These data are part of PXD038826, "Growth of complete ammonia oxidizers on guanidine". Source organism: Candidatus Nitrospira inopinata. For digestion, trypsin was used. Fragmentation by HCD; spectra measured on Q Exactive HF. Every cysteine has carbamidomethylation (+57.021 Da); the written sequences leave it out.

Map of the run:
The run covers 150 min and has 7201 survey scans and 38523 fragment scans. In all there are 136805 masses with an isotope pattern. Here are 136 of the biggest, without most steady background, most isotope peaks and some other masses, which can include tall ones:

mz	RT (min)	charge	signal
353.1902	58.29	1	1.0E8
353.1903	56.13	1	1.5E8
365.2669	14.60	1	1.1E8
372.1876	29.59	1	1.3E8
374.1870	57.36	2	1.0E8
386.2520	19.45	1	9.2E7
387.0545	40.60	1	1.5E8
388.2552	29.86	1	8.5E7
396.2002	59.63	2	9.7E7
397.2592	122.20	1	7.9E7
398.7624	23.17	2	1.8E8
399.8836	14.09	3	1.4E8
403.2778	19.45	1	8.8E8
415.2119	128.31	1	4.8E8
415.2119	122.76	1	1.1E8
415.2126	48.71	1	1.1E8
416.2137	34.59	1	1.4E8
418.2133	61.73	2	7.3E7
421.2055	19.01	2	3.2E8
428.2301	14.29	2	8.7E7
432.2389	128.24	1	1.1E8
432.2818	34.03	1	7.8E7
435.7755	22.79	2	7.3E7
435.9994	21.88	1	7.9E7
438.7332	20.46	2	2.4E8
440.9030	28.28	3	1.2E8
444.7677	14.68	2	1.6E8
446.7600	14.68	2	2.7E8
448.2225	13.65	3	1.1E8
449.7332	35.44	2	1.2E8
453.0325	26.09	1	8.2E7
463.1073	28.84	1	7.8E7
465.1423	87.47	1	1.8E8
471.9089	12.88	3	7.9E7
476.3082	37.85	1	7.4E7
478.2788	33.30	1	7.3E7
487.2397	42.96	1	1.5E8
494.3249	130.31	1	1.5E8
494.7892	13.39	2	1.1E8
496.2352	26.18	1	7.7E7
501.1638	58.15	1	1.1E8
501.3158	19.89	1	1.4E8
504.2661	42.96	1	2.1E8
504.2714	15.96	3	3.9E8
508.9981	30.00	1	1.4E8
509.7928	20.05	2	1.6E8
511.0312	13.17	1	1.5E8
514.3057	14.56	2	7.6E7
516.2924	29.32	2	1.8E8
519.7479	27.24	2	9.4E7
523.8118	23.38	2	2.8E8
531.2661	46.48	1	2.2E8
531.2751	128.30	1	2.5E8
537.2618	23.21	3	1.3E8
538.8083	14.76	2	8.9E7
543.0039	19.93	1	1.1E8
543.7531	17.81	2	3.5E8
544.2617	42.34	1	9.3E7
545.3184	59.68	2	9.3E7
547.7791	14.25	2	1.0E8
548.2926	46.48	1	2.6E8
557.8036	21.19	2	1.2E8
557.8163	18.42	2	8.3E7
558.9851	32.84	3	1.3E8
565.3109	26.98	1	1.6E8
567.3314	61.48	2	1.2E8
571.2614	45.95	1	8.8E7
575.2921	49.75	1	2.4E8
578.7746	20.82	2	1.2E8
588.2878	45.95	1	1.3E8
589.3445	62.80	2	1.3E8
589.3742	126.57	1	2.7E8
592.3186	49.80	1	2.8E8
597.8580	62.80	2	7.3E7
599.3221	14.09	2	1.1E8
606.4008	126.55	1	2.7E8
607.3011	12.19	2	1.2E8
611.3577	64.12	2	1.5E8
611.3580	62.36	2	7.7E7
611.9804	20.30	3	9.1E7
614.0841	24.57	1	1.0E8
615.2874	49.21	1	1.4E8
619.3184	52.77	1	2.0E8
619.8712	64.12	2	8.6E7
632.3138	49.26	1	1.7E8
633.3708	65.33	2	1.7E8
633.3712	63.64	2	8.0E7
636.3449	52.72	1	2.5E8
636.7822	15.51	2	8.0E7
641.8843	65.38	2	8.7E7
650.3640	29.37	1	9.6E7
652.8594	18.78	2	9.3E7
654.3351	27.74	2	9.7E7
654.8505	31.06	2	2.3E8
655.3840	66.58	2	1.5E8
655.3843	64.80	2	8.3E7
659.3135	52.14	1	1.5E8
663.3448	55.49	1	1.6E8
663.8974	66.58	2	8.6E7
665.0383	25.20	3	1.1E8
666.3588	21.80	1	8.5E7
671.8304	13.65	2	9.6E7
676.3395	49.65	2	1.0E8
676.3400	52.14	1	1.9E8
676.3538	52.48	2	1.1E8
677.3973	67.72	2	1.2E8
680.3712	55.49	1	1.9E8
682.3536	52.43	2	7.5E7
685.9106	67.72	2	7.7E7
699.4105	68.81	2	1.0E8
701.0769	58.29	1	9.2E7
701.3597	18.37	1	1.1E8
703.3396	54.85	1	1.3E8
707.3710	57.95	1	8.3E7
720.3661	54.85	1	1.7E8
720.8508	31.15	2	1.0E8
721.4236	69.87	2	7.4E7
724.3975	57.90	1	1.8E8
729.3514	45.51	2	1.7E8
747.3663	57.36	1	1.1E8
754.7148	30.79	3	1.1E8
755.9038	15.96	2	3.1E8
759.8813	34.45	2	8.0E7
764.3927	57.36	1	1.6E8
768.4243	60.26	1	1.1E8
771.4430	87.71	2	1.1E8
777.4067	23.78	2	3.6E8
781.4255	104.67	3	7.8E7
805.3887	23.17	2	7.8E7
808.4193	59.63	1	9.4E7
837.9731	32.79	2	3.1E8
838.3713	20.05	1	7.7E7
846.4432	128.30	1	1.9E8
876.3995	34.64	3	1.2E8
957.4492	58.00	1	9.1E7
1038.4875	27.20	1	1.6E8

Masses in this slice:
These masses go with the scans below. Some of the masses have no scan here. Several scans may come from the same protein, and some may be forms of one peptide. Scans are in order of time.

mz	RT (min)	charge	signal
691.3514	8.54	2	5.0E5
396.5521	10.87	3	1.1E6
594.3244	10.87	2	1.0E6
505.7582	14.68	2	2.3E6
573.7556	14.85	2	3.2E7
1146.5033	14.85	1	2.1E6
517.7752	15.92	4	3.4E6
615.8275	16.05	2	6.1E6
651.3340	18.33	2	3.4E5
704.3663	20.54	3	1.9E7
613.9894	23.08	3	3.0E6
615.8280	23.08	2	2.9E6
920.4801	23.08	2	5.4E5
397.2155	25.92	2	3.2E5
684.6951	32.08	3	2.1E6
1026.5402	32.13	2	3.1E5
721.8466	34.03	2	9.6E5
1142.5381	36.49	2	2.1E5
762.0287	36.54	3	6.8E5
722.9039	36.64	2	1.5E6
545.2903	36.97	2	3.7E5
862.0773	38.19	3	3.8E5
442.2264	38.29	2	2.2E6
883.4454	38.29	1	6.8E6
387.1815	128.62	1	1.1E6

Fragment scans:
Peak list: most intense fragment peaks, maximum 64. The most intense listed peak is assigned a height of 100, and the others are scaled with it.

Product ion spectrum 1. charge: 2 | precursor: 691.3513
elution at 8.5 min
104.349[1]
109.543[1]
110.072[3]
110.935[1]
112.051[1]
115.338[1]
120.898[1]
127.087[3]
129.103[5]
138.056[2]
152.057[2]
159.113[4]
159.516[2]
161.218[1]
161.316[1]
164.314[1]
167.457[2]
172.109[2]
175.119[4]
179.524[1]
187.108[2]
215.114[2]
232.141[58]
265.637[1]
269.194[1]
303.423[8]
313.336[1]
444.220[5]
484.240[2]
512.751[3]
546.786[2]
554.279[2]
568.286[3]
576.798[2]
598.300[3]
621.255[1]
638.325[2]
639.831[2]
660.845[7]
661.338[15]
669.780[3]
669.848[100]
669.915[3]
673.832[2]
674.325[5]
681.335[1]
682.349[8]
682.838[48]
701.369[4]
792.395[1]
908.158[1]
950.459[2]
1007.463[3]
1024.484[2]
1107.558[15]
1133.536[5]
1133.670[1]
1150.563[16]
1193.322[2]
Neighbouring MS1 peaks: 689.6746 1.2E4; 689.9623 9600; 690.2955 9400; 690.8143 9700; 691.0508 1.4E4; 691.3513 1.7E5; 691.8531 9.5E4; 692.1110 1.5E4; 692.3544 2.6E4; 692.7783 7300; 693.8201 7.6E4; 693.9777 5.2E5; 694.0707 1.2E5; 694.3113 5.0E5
First choice: SVK[Carbamyl]GHETRPDGR (80%) / [Carbamyl]-SVKGHETRPDGR (5%)
Too few site-determining ions to place the modification firmly.
Protein: Nitrite oxidoreductase, alpha subunit (nxrA, A0A0S4KRS1, Candidatus Nitrospira)
Interpreted peaks (first sequence): y1 = 175.12, y2 = 232.14, y4 = 444.22, y6 = 701.37, y8++ = 484.24, y9 = 1024.48, y9++ = 512.75, y10++ = 598.30, b2 = 187.11, b6 = 681.34, b10 = 1150.56, y2-NH3 = 215.11, y9-NH3 = 1007.46, b10-NH3 = 1133.54, a2 = 159.11, parent-H2O++ = 682.35, parent-NH3++ = 682.84, imm. H = 110.07

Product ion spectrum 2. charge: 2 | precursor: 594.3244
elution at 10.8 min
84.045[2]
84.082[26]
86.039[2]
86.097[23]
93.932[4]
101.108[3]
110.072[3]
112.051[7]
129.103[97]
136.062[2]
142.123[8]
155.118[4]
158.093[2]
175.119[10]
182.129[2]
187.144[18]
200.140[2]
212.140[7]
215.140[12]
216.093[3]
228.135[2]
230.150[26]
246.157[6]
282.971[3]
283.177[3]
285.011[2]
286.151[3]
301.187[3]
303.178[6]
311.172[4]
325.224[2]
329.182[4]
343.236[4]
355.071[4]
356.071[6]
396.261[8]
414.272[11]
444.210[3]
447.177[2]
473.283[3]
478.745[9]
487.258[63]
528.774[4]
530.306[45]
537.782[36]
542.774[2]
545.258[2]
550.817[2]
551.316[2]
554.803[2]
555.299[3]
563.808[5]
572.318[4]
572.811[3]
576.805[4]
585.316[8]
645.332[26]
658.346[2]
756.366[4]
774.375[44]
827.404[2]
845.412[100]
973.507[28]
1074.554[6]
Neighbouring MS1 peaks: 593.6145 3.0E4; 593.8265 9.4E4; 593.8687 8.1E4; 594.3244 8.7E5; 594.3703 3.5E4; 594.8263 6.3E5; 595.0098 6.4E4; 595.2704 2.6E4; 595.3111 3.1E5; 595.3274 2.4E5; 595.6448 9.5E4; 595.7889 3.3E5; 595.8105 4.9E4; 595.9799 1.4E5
First choice: ITKAEDGGIGAR (99%)
Protein: Nitrite oxidoreductase, alpha subunit (nxrA, A0A0S4KRS1, Candidatus Nitrospira)
Interpreted peaks: y1 = 175.12, y2 = 246.16, y3 = 303.18, y5 = 473.28, y6 = 530.31, y7 = 645.33, y8 = 774.38, y9 = 845.41, y10 = 973.51, y10++ = 487.26, y11 = 1074.55, y11++ = 537.78, b2 = 215.14, b3 = 343.24, b4 = 414.27, b6 = 658.35, y1-NH3 = 158.09, y3-NH3 = 286.15, y8-H2O = 756.37, y9-H2O = 827.40, y10-NH3++ = 478.75, y11-H2O++ = 528.77, b3-H2O = 325.22, b4-H2O = 396.26, a2 = 187.14, parent-H2O++ = 585.32, internal-KA = 200.14, internal-TK-H2O = 212.14, internal-GGI = 228.14, internal-TK = 230.15, internal-TKA-H2O = 283.18, internal-TKA = 301.19, internal-KAE-H2O = 311.17, internal-KAE = 329.18, internal-KAED = 444.21, imm. E-H2O = 84.05, imm. K-NH3 = 84.08, imm. L/I = 86.10, imm. K = 101.11

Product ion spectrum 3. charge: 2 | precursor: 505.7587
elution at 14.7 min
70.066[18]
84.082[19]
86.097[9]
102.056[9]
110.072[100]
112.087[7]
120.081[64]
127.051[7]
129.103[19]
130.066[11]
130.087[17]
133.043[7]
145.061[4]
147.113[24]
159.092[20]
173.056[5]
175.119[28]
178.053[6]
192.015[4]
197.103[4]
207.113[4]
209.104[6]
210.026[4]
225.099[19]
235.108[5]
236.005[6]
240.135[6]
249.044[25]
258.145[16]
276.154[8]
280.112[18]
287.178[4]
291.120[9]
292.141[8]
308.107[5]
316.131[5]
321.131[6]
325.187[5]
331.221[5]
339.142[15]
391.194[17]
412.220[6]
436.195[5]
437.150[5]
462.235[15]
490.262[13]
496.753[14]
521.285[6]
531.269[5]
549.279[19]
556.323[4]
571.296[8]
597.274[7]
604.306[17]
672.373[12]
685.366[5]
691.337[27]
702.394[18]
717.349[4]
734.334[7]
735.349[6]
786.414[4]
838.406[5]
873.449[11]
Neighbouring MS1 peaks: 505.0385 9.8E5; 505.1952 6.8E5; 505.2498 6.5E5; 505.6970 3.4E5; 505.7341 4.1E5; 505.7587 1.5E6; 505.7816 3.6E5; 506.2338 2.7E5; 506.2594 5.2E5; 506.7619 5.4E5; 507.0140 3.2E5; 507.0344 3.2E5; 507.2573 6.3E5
First choice: HSNPLWEK (99%)
Protein: Nitrite oxidoreductase, alpha subunit (nxrA, A0A0S4KRS1, Candidatus Nitrospira)
Interpreted peaks: y1 = 147.11, y2 = 276.15, y3 = 462.24, y5 = 672.37, y6 = 786.41, y7 = 873.45, b2 = 225.10, b3 = 339.14, b4 = 436.20, b5 = 549.28, y1-H2O = 129.10, y1-NH3 = 130.09, y2-H2O = 258.15, b3-H2O = 321.13, b5-H2O = 531.27, b6-H2O = 717.35, a2 = 197.10, a5 = 521.29, parent-H2O++ = 496.75, internal-WE = 316.13, internal-NPL = 325.19, internal-SNPL = 412.22, imm. P = 70.07, imm. K-NH3 = 84.08, imm. L/I = 86.10, imm. E = 102.06, imm. H = 110.07, imm. W = 159.09

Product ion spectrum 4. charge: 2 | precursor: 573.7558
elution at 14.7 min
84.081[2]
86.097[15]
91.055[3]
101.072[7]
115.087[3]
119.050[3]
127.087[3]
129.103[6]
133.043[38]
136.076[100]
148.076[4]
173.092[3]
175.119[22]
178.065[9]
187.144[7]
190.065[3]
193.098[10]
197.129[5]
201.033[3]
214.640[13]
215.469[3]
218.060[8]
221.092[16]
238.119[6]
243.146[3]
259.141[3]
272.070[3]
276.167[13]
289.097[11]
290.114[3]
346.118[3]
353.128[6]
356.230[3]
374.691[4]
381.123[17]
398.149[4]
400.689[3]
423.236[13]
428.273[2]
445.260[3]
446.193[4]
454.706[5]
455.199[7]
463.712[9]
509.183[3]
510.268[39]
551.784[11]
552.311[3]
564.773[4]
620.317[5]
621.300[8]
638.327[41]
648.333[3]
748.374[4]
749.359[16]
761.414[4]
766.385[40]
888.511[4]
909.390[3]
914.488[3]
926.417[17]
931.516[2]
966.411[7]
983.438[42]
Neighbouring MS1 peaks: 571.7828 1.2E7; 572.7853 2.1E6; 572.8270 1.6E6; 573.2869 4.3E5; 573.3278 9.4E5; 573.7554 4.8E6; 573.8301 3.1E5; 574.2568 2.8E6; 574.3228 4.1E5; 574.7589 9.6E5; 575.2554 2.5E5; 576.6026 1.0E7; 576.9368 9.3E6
First choice: YGCQQSFTR (99%)
Protein: Nitrite oxidoreductase, alpha subunit (nxrA, A0A0S4KRS1, Candidatus Nitrospira)
Interpreted peaks: y1 = 175.12, y2 = 276.17, y3 = 423.24, y4 = 510.27, y5 = 638.33, y6 = 766.39, y7 = 926.42, y7++ = 463.71, y8 = 983.44, b2 = 221.09, b3 = 381.12, b4 = 509.18, y2-NH3 = 259.14, y5-H2O = 620.32, y5-NH3 = 621.30, y6-H2O = 748.37, y6-NH3 = 749.36, y6-H2O++ = 374.69, y7-NH3 = 909.39, y7-H2O++ = 454.71, y7-NH3++ = 455.20, y8-NH3 = 966.41, a2 = 193.10, a3 = 353.13, internal-GC-CO = 190.07, internal-GC = 218.06, internal-CQ = 289.10, internal-GCQ = 346.12, imm. Q = 101.07, imm. C(cam) = 133.04, imm. Y = 136.08

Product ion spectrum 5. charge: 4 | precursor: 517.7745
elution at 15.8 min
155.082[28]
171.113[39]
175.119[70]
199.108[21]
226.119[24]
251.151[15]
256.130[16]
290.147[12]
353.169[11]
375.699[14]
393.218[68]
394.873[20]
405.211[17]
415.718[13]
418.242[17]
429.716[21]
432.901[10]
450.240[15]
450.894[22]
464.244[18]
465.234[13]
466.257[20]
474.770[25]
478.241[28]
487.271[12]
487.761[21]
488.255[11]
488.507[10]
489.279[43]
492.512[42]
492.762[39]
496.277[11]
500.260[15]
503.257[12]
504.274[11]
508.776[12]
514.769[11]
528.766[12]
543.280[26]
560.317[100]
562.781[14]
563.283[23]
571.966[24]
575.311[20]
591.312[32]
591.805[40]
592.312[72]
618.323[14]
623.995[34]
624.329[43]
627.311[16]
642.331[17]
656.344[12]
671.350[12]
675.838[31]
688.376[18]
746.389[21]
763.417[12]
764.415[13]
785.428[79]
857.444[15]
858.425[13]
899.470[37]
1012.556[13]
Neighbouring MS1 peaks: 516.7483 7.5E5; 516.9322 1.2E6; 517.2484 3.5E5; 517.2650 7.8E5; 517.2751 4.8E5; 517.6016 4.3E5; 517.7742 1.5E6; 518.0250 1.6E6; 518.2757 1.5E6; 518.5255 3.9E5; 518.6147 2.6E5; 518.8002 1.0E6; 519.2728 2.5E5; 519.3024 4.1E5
First choice: TPGVGEHQLHINPQAAKDR (99%)
Protein: Nitrite oxidoreductase, alpha subunit (nxrA, A0A0S4KRS1, Candidatus Nitrospira)
Interpreted peaks: y1 = 175.12, y2 = 290.15, y3 = 418.24, y4 = 489.28, y5 = 560.32, y6 = 688.38, y7 = 785.43, y7++ = 393.22, y8 = 899.47, y8++ = 450.24, y9 = 1012.56, y10++ = 575.31, y13++ = 764.42, y15++ = 857.44, y15+++ = 571.97, y17+++ = 624.00, y18+++ = 656.34, y18++++ = 492.51, b2 = 199.11, b3 = 256.13, b10++ = 528.77, b12++ = 642.33, y6-NH3 = 671.35, a2 = 171.11, internal-PG = 155.08, internal-PQ = 226.12, internal-LH = 251.15, y18++++ iso1 = 492.76, y17+++ iso1 = 624.33

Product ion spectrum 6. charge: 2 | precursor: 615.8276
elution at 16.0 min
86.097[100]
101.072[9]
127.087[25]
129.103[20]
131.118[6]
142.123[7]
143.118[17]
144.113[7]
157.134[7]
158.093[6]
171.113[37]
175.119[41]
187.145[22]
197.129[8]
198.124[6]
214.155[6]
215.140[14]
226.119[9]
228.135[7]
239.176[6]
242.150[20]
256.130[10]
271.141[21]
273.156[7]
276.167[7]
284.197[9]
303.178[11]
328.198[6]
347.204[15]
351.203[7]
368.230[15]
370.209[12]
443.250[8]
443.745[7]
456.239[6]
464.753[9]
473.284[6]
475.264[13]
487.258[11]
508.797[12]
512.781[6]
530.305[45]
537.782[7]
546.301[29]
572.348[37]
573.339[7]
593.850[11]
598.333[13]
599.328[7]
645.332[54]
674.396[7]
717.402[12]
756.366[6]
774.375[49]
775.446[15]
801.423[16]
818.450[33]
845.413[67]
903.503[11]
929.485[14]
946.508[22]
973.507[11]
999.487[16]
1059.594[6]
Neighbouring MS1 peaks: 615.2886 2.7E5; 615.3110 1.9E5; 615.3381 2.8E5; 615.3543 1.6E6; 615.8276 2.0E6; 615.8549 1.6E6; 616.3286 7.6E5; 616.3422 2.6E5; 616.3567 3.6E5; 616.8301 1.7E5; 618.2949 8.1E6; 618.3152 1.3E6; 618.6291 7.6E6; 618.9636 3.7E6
First choice: unidentified

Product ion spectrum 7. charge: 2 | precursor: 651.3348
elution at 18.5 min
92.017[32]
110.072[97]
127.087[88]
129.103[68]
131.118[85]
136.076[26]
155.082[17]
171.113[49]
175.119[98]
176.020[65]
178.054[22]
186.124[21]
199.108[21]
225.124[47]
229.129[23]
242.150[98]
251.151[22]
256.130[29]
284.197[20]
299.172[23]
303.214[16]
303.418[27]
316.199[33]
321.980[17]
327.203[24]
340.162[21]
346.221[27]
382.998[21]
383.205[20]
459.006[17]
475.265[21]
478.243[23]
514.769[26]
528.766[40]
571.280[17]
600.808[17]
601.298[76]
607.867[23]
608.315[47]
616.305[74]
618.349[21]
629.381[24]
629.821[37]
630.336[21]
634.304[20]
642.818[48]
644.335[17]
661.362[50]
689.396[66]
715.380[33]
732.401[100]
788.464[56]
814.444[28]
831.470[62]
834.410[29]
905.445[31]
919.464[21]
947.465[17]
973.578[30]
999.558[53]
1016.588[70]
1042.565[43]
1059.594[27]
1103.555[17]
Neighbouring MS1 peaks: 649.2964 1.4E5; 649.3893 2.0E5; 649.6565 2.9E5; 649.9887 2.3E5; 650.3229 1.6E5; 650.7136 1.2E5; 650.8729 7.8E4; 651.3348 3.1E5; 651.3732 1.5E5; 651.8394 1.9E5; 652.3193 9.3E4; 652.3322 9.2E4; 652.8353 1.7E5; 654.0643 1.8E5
Compared with scan 5, this peptide measures about 766.41 Da lighter. Shared peaks include that scan's b2, b3 and b10++.
First choice: TPGVGEHQLHIN (70%)
Protein: Nitrite oxidoreductase, alpha subunit (nxrA, A0A0S4KRS1, Candidatus Nitrospira), if the peptide is right
Interpreted peaks: y3 = 383.21, y8 = 947.47, y10 = 1103.56, y11++ = 600.81, b2 = 199.11, b3 = 256.13, b9 = 919.46, b10++ = 528.77, y9-H2O++ = 514.77, a2 = 171.11, parent-NH3++ = 642.82, imm. H = 110.07

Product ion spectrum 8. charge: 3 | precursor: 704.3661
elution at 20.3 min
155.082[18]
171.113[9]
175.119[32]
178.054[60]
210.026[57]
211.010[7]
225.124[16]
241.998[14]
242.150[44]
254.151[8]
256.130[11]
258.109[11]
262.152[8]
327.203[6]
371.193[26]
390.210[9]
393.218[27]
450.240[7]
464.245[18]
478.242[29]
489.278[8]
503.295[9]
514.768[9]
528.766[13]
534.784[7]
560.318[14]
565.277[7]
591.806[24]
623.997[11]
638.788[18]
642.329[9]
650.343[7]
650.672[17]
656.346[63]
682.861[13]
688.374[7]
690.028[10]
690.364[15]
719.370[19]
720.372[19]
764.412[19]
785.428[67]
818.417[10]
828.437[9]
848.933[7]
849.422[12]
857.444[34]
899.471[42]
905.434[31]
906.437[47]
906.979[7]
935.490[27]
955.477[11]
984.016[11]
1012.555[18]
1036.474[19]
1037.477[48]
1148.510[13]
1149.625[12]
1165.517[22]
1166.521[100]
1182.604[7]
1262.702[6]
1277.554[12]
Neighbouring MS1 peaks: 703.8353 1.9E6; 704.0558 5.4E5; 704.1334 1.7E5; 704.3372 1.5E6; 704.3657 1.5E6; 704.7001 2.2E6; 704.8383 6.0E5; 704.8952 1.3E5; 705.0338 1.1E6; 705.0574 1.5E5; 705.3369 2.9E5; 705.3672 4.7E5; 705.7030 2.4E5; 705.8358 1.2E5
First choice: none found

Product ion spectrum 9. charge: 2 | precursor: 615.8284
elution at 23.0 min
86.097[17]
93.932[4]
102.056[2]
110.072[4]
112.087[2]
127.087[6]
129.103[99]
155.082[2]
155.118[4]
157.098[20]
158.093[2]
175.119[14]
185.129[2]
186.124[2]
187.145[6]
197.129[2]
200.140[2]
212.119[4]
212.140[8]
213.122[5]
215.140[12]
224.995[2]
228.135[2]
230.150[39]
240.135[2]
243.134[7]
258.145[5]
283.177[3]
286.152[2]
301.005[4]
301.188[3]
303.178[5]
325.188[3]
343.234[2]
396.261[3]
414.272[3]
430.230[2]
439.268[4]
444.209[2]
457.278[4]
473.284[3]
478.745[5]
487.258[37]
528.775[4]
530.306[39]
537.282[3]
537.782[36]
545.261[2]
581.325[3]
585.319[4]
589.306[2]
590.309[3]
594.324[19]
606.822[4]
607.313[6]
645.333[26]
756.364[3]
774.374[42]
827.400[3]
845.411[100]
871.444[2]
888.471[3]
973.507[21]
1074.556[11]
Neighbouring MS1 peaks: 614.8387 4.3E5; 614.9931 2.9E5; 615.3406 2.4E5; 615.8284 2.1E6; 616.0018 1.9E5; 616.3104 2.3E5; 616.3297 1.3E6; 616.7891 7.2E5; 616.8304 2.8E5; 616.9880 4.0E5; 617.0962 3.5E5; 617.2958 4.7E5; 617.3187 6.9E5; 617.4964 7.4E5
Compared with scan 2, the neutral mass is about 43.01 Da heavier. The peaks in common include scan 2's y6, y7, y8, y9, y10, y10++, y11 and y11++. Shifted by that mass: scan 2's b2 to 258.15, b4 to 457.28.
First choice: [Carbamyl]-ITKAEDGGIGAR (80%)
Protein: Nitrite oxidoreductase, alpha subunit (nxrA, A0A0S4KRS1, Candidatus Nitrospira), if the peptide is right
Interpreted peaks: y1 = 175.12, y3 = 303.18, y5 = 473.28, y6 = 530.31, y7 = 645.33, y8 = 774.37, y9 = 845.41, y10 = 973.51, y10++ = 487.26, y11 = 1074.56, y11++ = 537.78, b1 = 157.10, b2 = 258.15, b4 = 457.28, b11++ = 528.78, y1-NH3 = 158.09, y3-NH3 = 286.15, y8-H2O = 756.36, y9-H2O = 827.40, y10-NH3++ = 478.75, b2-H2O = 240.14, b4-H2O = 439.27, a1 = 129.10, a2 = 230.15, parent-H2O++ = 606.82, parent-NH3++ = 607.31, internal-KA = 200.14, internal-GGI = 228.14, internal-TKA-H2O = 283.18, internal-TKA = 301.19, internal-TKAE = 430.23, internal-KAED = 444.21, imm. L/I = 86.10, imm. E = 102.06, imm. R-NH3 = 112.09

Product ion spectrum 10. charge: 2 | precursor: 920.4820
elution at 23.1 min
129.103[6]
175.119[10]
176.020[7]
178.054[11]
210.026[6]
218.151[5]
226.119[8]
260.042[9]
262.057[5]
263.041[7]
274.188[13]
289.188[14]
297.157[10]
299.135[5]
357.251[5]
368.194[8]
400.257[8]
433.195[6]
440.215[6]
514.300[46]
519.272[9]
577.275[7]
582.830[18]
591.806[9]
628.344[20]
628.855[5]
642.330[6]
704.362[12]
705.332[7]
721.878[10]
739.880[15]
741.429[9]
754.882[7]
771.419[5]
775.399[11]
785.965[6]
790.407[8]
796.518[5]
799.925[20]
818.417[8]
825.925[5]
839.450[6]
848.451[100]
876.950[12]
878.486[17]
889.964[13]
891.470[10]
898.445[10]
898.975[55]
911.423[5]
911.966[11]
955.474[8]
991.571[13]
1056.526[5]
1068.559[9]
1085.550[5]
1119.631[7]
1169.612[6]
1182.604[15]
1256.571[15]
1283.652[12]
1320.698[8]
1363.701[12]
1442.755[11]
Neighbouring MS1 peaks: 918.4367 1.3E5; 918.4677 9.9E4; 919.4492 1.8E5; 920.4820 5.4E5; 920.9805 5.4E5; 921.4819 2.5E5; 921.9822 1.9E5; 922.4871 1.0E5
First choice: [Carbamyl]-TPGVGEHQLHINPQAAK (90%)
Protein: Nitrite oxidoreductase, alpha subunit (nxrA, A0A0S4KRS1, Candidatus Nitrospira)
Interpreted peaks: y2 = 218.15, y3 = 289.19, y5 = 514.30, y6 = 628.34, y7 = 741.43, y8 = 878.49, y9 = 991.57, y10 = 1119.63, y13 = 1442.76, y13++ = 721.88, y14++ = 771.42, y15++ = 799.93, y16++ = 848.45, b3 = 299.14, y1-H2O = 129.10, y16-H2O++ = 839.45, parent-NH3++ = 911.97, internal-PQ = 226.12, internal-PQA = 297.16, internal-PQAA = 368.19, internal-PGVGE = 440.22, internal-PGVGEH = 577.28

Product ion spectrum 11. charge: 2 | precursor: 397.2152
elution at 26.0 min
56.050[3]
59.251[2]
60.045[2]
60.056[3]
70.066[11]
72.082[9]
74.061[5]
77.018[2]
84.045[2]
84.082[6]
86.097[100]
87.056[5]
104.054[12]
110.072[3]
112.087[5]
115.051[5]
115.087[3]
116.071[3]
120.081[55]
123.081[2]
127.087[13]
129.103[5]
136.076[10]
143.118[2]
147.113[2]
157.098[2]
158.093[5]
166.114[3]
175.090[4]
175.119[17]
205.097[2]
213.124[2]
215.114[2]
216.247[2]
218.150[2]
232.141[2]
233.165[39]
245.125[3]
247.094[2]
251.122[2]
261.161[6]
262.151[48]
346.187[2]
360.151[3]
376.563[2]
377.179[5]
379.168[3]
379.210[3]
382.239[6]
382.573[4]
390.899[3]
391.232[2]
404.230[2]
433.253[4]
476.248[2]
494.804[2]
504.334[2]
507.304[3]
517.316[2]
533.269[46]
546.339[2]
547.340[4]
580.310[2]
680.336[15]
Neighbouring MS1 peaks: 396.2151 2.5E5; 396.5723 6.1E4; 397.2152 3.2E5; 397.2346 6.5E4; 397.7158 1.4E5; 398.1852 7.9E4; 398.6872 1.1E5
First choice: LFGVDSR (99%)
Protein: Putative ABC-type transport system, ATP binding component (NITINOP_0654, A0A0S4KQJ9, Candidatus Nitrospira)
Interpreted peaks: y1 = 175.12, y2 = 262.15, y3 = 377.18, y4 = 476.25, y5 = 533.27, y6 = 680.34, b2 = 261.16, y1-NH3 = 158.09, y2-NH3 = 245.13, y3-NH3 = 360.15, a2 = 233.17, internal-GV-CO = 129.10, internal-GV = 157.10, internal-FG = 205.10, imm. S = 60.05, imm. V = 72.08, imm. L/I = 86.10, imm. R-NH3 = 112.09, imm. F = 120.08

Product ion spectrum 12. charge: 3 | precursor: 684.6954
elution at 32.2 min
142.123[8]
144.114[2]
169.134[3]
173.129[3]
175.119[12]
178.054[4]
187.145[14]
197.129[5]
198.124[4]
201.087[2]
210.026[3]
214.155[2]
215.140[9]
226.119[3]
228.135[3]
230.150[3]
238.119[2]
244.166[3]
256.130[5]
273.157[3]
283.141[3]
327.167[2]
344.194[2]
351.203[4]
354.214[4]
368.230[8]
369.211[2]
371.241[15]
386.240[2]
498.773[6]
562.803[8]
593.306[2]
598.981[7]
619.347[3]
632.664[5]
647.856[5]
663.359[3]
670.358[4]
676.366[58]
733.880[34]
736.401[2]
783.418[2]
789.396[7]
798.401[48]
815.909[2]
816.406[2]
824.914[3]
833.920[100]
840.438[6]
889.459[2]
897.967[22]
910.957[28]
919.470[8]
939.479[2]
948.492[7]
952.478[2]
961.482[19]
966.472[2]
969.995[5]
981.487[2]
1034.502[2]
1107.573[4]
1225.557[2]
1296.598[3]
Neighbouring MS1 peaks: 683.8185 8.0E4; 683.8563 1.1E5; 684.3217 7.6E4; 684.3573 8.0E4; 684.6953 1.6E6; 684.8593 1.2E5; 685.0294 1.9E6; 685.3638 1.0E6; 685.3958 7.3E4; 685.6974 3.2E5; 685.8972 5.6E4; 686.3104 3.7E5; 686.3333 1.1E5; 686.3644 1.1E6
Against scan 2, this peptide measures about 864.43 Da heavier. Recurring here: scan 2's b2 and y1. Moved by the same mass, divided by the ion's charge: that scan's y10++ to 919.47 (y17++ here), y11++ to 970.00 (y18++ here).
First choice: ITK[Carbamyl]AEDGGIGARGPWEPVR (90%)
Protein: Nitrite oxidoreductase, alpha subunit (nxrA, A0A0S4KRS1, Candidatus Nitrospira)
Interpreted peaks: y1 = 175.12, y3 = 371.24, y6 = 783.42, y7 = 840.44, y8++ = 498.77, y10++ = 562.80, y11++ = 619.35, y12++ = 647.86, y13++ = 676.37, y14++ = 733.88, y15++ = 798.40, y16++ = 833.92, y17++ = 919.47, y18++ = 970.00, b2 = 215.14, b3 = 386.24, b18++ = 939.48, y3-NH3 = 354.21, y10-NH3 = 1107.57, y15-H2O++ = 789.40, y16-H2O++ = 824.91, y17-NH3++ = 910.96, y18-NH3++ = 961.48, b2-H2O = 197.13, b3-H2O = 368.23, b3-NH3 = 369.21, a2 = 187.15, internal-AE = 201.09, internal-GGI = 228.14, internal-TK[Carbamyl] = 273.16, internal-TK[Carbamyl]A = 344.19

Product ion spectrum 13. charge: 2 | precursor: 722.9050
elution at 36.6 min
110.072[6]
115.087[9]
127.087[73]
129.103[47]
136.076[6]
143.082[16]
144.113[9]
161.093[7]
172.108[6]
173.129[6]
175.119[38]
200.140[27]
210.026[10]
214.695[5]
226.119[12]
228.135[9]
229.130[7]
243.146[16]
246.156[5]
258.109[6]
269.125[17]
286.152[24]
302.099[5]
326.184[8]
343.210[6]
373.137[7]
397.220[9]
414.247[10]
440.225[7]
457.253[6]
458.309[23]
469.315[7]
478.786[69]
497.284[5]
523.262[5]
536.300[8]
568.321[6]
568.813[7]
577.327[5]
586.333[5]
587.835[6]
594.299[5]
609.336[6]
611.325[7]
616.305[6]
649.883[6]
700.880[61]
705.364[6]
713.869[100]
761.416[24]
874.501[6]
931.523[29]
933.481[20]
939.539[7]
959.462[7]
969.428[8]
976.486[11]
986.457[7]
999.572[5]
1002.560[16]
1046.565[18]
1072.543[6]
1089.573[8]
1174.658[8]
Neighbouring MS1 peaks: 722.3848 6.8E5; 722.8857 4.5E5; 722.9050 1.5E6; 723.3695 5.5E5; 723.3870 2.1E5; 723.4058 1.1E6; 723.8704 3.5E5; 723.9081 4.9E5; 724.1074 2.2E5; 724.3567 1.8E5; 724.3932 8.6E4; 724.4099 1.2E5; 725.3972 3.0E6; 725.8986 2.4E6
First choice: NIKLSWDEIK[Carbamyl]R (25%)
Protein: Nitrite oxidoreductase, alpha subunit (nxrA, A0A0S4KRS1, Candidatus Nitrospira), if the peptide is right
Interpreted peaks: y1 = 175.12, y7 = 976.49, y8 = 1089.57, y9++ = 609.34, b2 = 228.14, b4 = 469.32, y7-NH3 = 959.46, y8-NH3 = 1072.54, a2 = 200.14

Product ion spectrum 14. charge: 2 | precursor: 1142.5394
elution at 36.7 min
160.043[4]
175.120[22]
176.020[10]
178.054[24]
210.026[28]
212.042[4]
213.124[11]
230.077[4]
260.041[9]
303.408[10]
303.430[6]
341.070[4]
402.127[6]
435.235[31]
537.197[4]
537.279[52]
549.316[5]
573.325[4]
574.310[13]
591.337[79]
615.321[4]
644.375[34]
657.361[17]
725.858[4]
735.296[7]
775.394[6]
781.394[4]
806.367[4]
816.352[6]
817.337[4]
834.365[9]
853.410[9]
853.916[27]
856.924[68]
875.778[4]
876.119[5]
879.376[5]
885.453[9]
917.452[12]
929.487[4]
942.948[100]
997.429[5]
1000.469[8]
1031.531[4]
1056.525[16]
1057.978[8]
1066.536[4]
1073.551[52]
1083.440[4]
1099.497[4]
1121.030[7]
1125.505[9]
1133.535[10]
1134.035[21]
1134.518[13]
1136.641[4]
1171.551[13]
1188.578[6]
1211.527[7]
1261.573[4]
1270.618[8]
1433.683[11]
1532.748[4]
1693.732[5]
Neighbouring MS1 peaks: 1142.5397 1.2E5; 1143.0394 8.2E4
First choice: GINDGDYVYVDGNPVDRPYR (99%)
Protein: Nitrite oxidoreductase, alpha subunit (nxrA, A0A0S4KRS1, Candidatus Nitrospira)
Interpreted peaks: y1 = 175.12, y3 = 435.24, y4 = 591.34, y9 = 1073.55, y10 = 1188.58, y12++ = 725.86, y13++ = 775.39, y14++ = 856.92, y16++ = 942.95, y17++ = 1000.47, b7 = 735.30, b8 = 834.37, b9 = 997.43, b11 = 1211.53, b16 = 1693.73, y4-H2O = 573.33, y4-NH3 = 574.31, y7-NH3 = 885.45, y9-NH3 = 1056.53, y10-NH3 = 1171.55, y11-NH3 = 1270.62, y12-NH3 = 1433.68, y13-NH3 = 1532.75, b8-H2O = 816.35, b8-NH3 = 817.34, a8 = 806.37, parent-H2O++ = 1133.54, parent-NH3++ = 1134.04, internal-ND = 230.08, internal-NDGD = 402.13

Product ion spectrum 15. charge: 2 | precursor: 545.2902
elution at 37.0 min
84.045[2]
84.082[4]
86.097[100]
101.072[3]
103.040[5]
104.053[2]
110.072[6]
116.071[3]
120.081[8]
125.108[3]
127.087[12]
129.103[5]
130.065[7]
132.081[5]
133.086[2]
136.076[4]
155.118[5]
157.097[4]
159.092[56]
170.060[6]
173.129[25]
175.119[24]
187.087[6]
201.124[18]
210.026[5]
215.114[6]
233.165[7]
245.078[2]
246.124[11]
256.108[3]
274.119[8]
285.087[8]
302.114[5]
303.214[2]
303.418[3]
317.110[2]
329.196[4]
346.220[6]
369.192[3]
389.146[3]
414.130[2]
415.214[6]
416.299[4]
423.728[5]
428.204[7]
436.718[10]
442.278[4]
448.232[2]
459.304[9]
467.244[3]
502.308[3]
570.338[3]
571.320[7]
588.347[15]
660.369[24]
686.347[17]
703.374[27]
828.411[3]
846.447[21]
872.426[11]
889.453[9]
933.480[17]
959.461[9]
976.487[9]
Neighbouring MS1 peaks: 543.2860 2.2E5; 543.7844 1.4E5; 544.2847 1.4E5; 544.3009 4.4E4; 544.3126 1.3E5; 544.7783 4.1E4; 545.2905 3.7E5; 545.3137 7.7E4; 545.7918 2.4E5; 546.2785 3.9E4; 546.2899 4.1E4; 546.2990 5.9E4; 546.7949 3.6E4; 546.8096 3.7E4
First choice: LSWDEIK[Carbamyl]R (90%)
Protein: Nitrite oxidoreductase, alpha subunit (nxrA, A0A0S4KRS1, Candidatus Nitrospira)
Interpreted peaks: y1 = 175.12, y2 = 346.22, y3 = 459.30, y4 = 588.35, y5 = 703.37, y6 = 889.45, y7 = 976.49, b2 = 201.12, y2-NH3 = 329.20, y3-NH3 = 442.28, y4-H2O = 570.34, y4-NH3 = 571.32, y5-NH3 = 686.35, y6-NH3 = 872.43, y6-NH3++ = 436.72, y7-NH3 = 959.46, b3-H2O = 369.19, a2 = 173.13, internal-DE = 245.08, internal-SW-CO = 246.12, internal-SW-H2O = 256.11, internal-SW = 274.12, internal-WD = 302.11, internal-SWD = 389.15, imm. E-H2O = 84.05, imm. L/I = 86.10, imm. W = 159.09

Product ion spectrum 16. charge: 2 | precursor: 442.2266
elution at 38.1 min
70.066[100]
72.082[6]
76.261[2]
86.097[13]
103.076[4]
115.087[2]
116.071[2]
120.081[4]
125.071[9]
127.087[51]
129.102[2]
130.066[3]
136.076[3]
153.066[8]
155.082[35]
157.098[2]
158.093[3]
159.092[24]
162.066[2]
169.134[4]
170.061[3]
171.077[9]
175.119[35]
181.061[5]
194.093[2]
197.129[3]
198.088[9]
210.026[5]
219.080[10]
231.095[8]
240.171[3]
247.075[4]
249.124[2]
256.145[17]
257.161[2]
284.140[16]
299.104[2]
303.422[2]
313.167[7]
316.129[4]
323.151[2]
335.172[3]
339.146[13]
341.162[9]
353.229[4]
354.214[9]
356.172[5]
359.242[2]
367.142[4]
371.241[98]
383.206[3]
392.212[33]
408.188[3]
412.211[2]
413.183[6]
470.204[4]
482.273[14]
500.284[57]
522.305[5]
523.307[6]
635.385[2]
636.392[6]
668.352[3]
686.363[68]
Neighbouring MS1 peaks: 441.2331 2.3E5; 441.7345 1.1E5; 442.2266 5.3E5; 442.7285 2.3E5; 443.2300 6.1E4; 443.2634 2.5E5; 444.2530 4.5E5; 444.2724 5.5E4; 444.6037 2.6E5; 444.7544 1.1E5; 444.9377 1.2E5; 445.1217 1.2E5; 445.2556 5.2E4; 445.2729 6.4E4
First choice: [Carbamyl]-GPWEPVR (85%)
Protein: Nitrite oxidoreductase, alpha subunit (nxrA, A0A0S4KRS1, Candidatus Nitrospira)
Interpreted peaks: y1 = 175.12, y3 = 371.24, y4 = 500.28, y5 = 686.36, y6++ = 392.21, b2 = 198.09, y1-NH3 = 158.09, y2-NH3 = 257.16, y3-H2O = 353.23, y3-NH3 = 354.21, y4-H2O = 482.27, y5-H2O = 668.35, y5-NH3++ = 335.17, y6-H2O++ = 383.21, a3 = 356.17, internal-PV-CO = 169.13, internal-PV = 197.13, internal-PW-CO = 256.15, internal-PW = 284.14, internal-WE = 316.13, internal-PWE = 413.18, imm. P = 70.07, imm. V = 72.08, imm. W = 159.09

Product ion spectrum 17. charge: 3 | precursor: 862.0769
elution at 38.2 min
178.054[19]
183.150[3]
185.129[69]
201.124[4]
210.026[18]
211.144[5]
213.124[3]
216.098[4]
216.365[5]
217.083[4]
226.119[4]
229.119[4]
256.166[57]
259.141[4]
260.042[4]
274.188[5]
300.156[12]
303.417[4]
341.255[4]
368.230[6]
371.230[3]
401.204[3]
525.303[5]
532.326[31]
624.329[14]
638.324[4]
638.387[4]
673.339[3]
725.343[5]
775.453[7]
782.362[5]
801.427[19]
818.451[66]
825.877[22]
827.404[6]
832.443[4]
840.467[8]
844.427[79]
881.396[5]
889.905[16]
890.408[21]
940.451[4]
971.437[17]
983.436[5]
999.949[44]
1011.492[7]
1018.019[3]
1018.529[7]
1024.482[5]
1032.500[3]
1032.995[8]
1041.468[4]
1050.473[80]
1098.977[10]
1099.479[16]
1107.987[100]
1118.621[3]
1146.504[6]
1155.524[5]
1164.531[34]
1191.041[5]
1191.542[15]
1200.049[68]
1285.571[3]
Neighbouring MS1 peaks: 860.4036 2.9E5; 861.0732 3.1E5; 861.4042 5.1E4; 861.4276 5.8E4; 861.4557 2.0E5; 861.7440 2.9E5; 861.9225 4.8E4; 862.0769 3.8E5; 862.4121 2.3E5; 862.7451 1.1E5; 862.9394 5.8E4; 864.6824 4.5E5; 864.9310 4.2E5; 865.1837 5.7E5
First choice: AIAIDTGYQSNFRYGCQQSFTR with an M+1 precursor (99%)
Protein: Nitrite oxidoreductase, alpha subunit (nxrA, A0A0S4KRS1, Candidatus Nitrospira)
Interpreted peaks: y5 = 638.32, y8 = 983.44, y9 = 1146.50, y11++ = 725.34, y12++ = 782.36, y13++ = 825.88, y14++ = 889.91, y15++ = 971.44, y16++ = 999.95, y17++ = 1050.47, y18++ = 1107.99, y19++ = 1164.53, y20++ = 1200.05, b2 = 185.13, b3 = 256.17, y2-NH3 = 259.14, y10-NH3 = 1285.57, y14-NH3++ = 881.40, y17-H2O++ = 1041.47, y18-H2O++ = 1098.98, y18-NH3++ = 1099.48, y19-H2O++ = 1155.52, y20-H2O++ = 1191.04, y20-NH3++ = 1191.54, internal-ID-CO = 201.12, internal-QS = 216.10, internal-DT = 217.08, internal-ID = 229.12, internal-AID = 300.16, internal-AIDT = 401.20, y14++ iso1 = 890.41

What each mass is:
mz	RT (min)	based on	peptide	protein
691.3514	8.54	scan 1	SVK[Carbamyl]GHETRPDGR (site uncertain)	nxrA
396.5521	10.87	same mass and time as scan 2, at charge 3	ITKAEDGGIGAR	nxrA
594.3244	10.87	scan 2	ITKAEDGGIGAR	nxrA
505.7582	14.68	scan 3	HSNPLWEK	nxrA
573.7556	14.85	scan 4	YGCQQSFTR	nxrA
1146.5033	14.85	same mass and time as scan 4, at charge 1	YGCQQSFTR	nxrA
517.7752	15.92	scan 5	TPGVGEHQLHINPQAAKDR	nxrA
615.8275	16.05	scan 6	unlabelled	-
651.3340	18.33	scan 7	TPGVGEHQLHIN (uncertain)	nxrA, if the peptide is right
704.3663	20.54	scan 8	unlabelled	-
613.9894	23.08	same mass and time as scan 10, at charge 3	[Carbamyl]-TPGVGEHQLHINPQAAK	nxrA
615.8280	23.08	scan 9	[Carbamyl]-ITKAEDGGIGAR (uncertain)	nxrA, if the peptide is right
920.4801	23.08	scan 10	[Carbamyl]-TPGVGEHQLHINPQAAK	nxrA
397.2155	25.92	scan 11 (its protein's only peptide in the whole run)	LFGVDSR	Putative ABC-type transport system, ATP binding component (A0A0S4KQJ9) (rests on one peptide)
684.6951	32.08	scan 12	ITK[Carbamyl]AEDGGIGARGPWEPVR	nxrA
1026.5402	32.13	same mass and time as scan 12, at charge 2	ITK[Carbamyl]AEDGGIGARGPWEPVR	nxrA
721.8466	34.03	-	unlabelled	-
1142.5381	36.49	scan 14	GINDGDYVYVDGNPVDRPYR	nxrA
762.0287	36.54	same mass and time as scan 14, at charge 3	GINDGDYVYVDGNPVDRPYR	nxrA
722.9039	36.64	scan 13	NIKLSWDEIK[Carbamyl]R (only a guess)	nxrA, if the peptide is right
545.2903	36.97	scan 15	LSWDEIK[Carbamyl]R	nxrA
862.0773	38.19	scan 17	AIAIDTGYQSNFRYGCQQSFTR with an M+1 precursor	nxrA
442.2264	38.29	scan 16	[Carbamyl]-GPWEPVR	nxrA
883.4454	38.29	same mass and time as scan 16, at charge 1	[Carbamyl]-GPWEPVR	nxrA
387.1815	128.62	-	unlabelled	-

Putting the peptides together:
- Scans 1, 2, 3, 4, 5, 10, 12, 14, 15, 16 and 17: 11 peptides of Nitrite oxidoreductase, alpha subunit (nxrA, A0A0S4KRS1, Candidatus Nitrospira). These scans cover residues 888-903, 945-983, 1025-1058 and 1102-1120 of its 1145 residues. Scans 7, 9 and 13 may belong here too.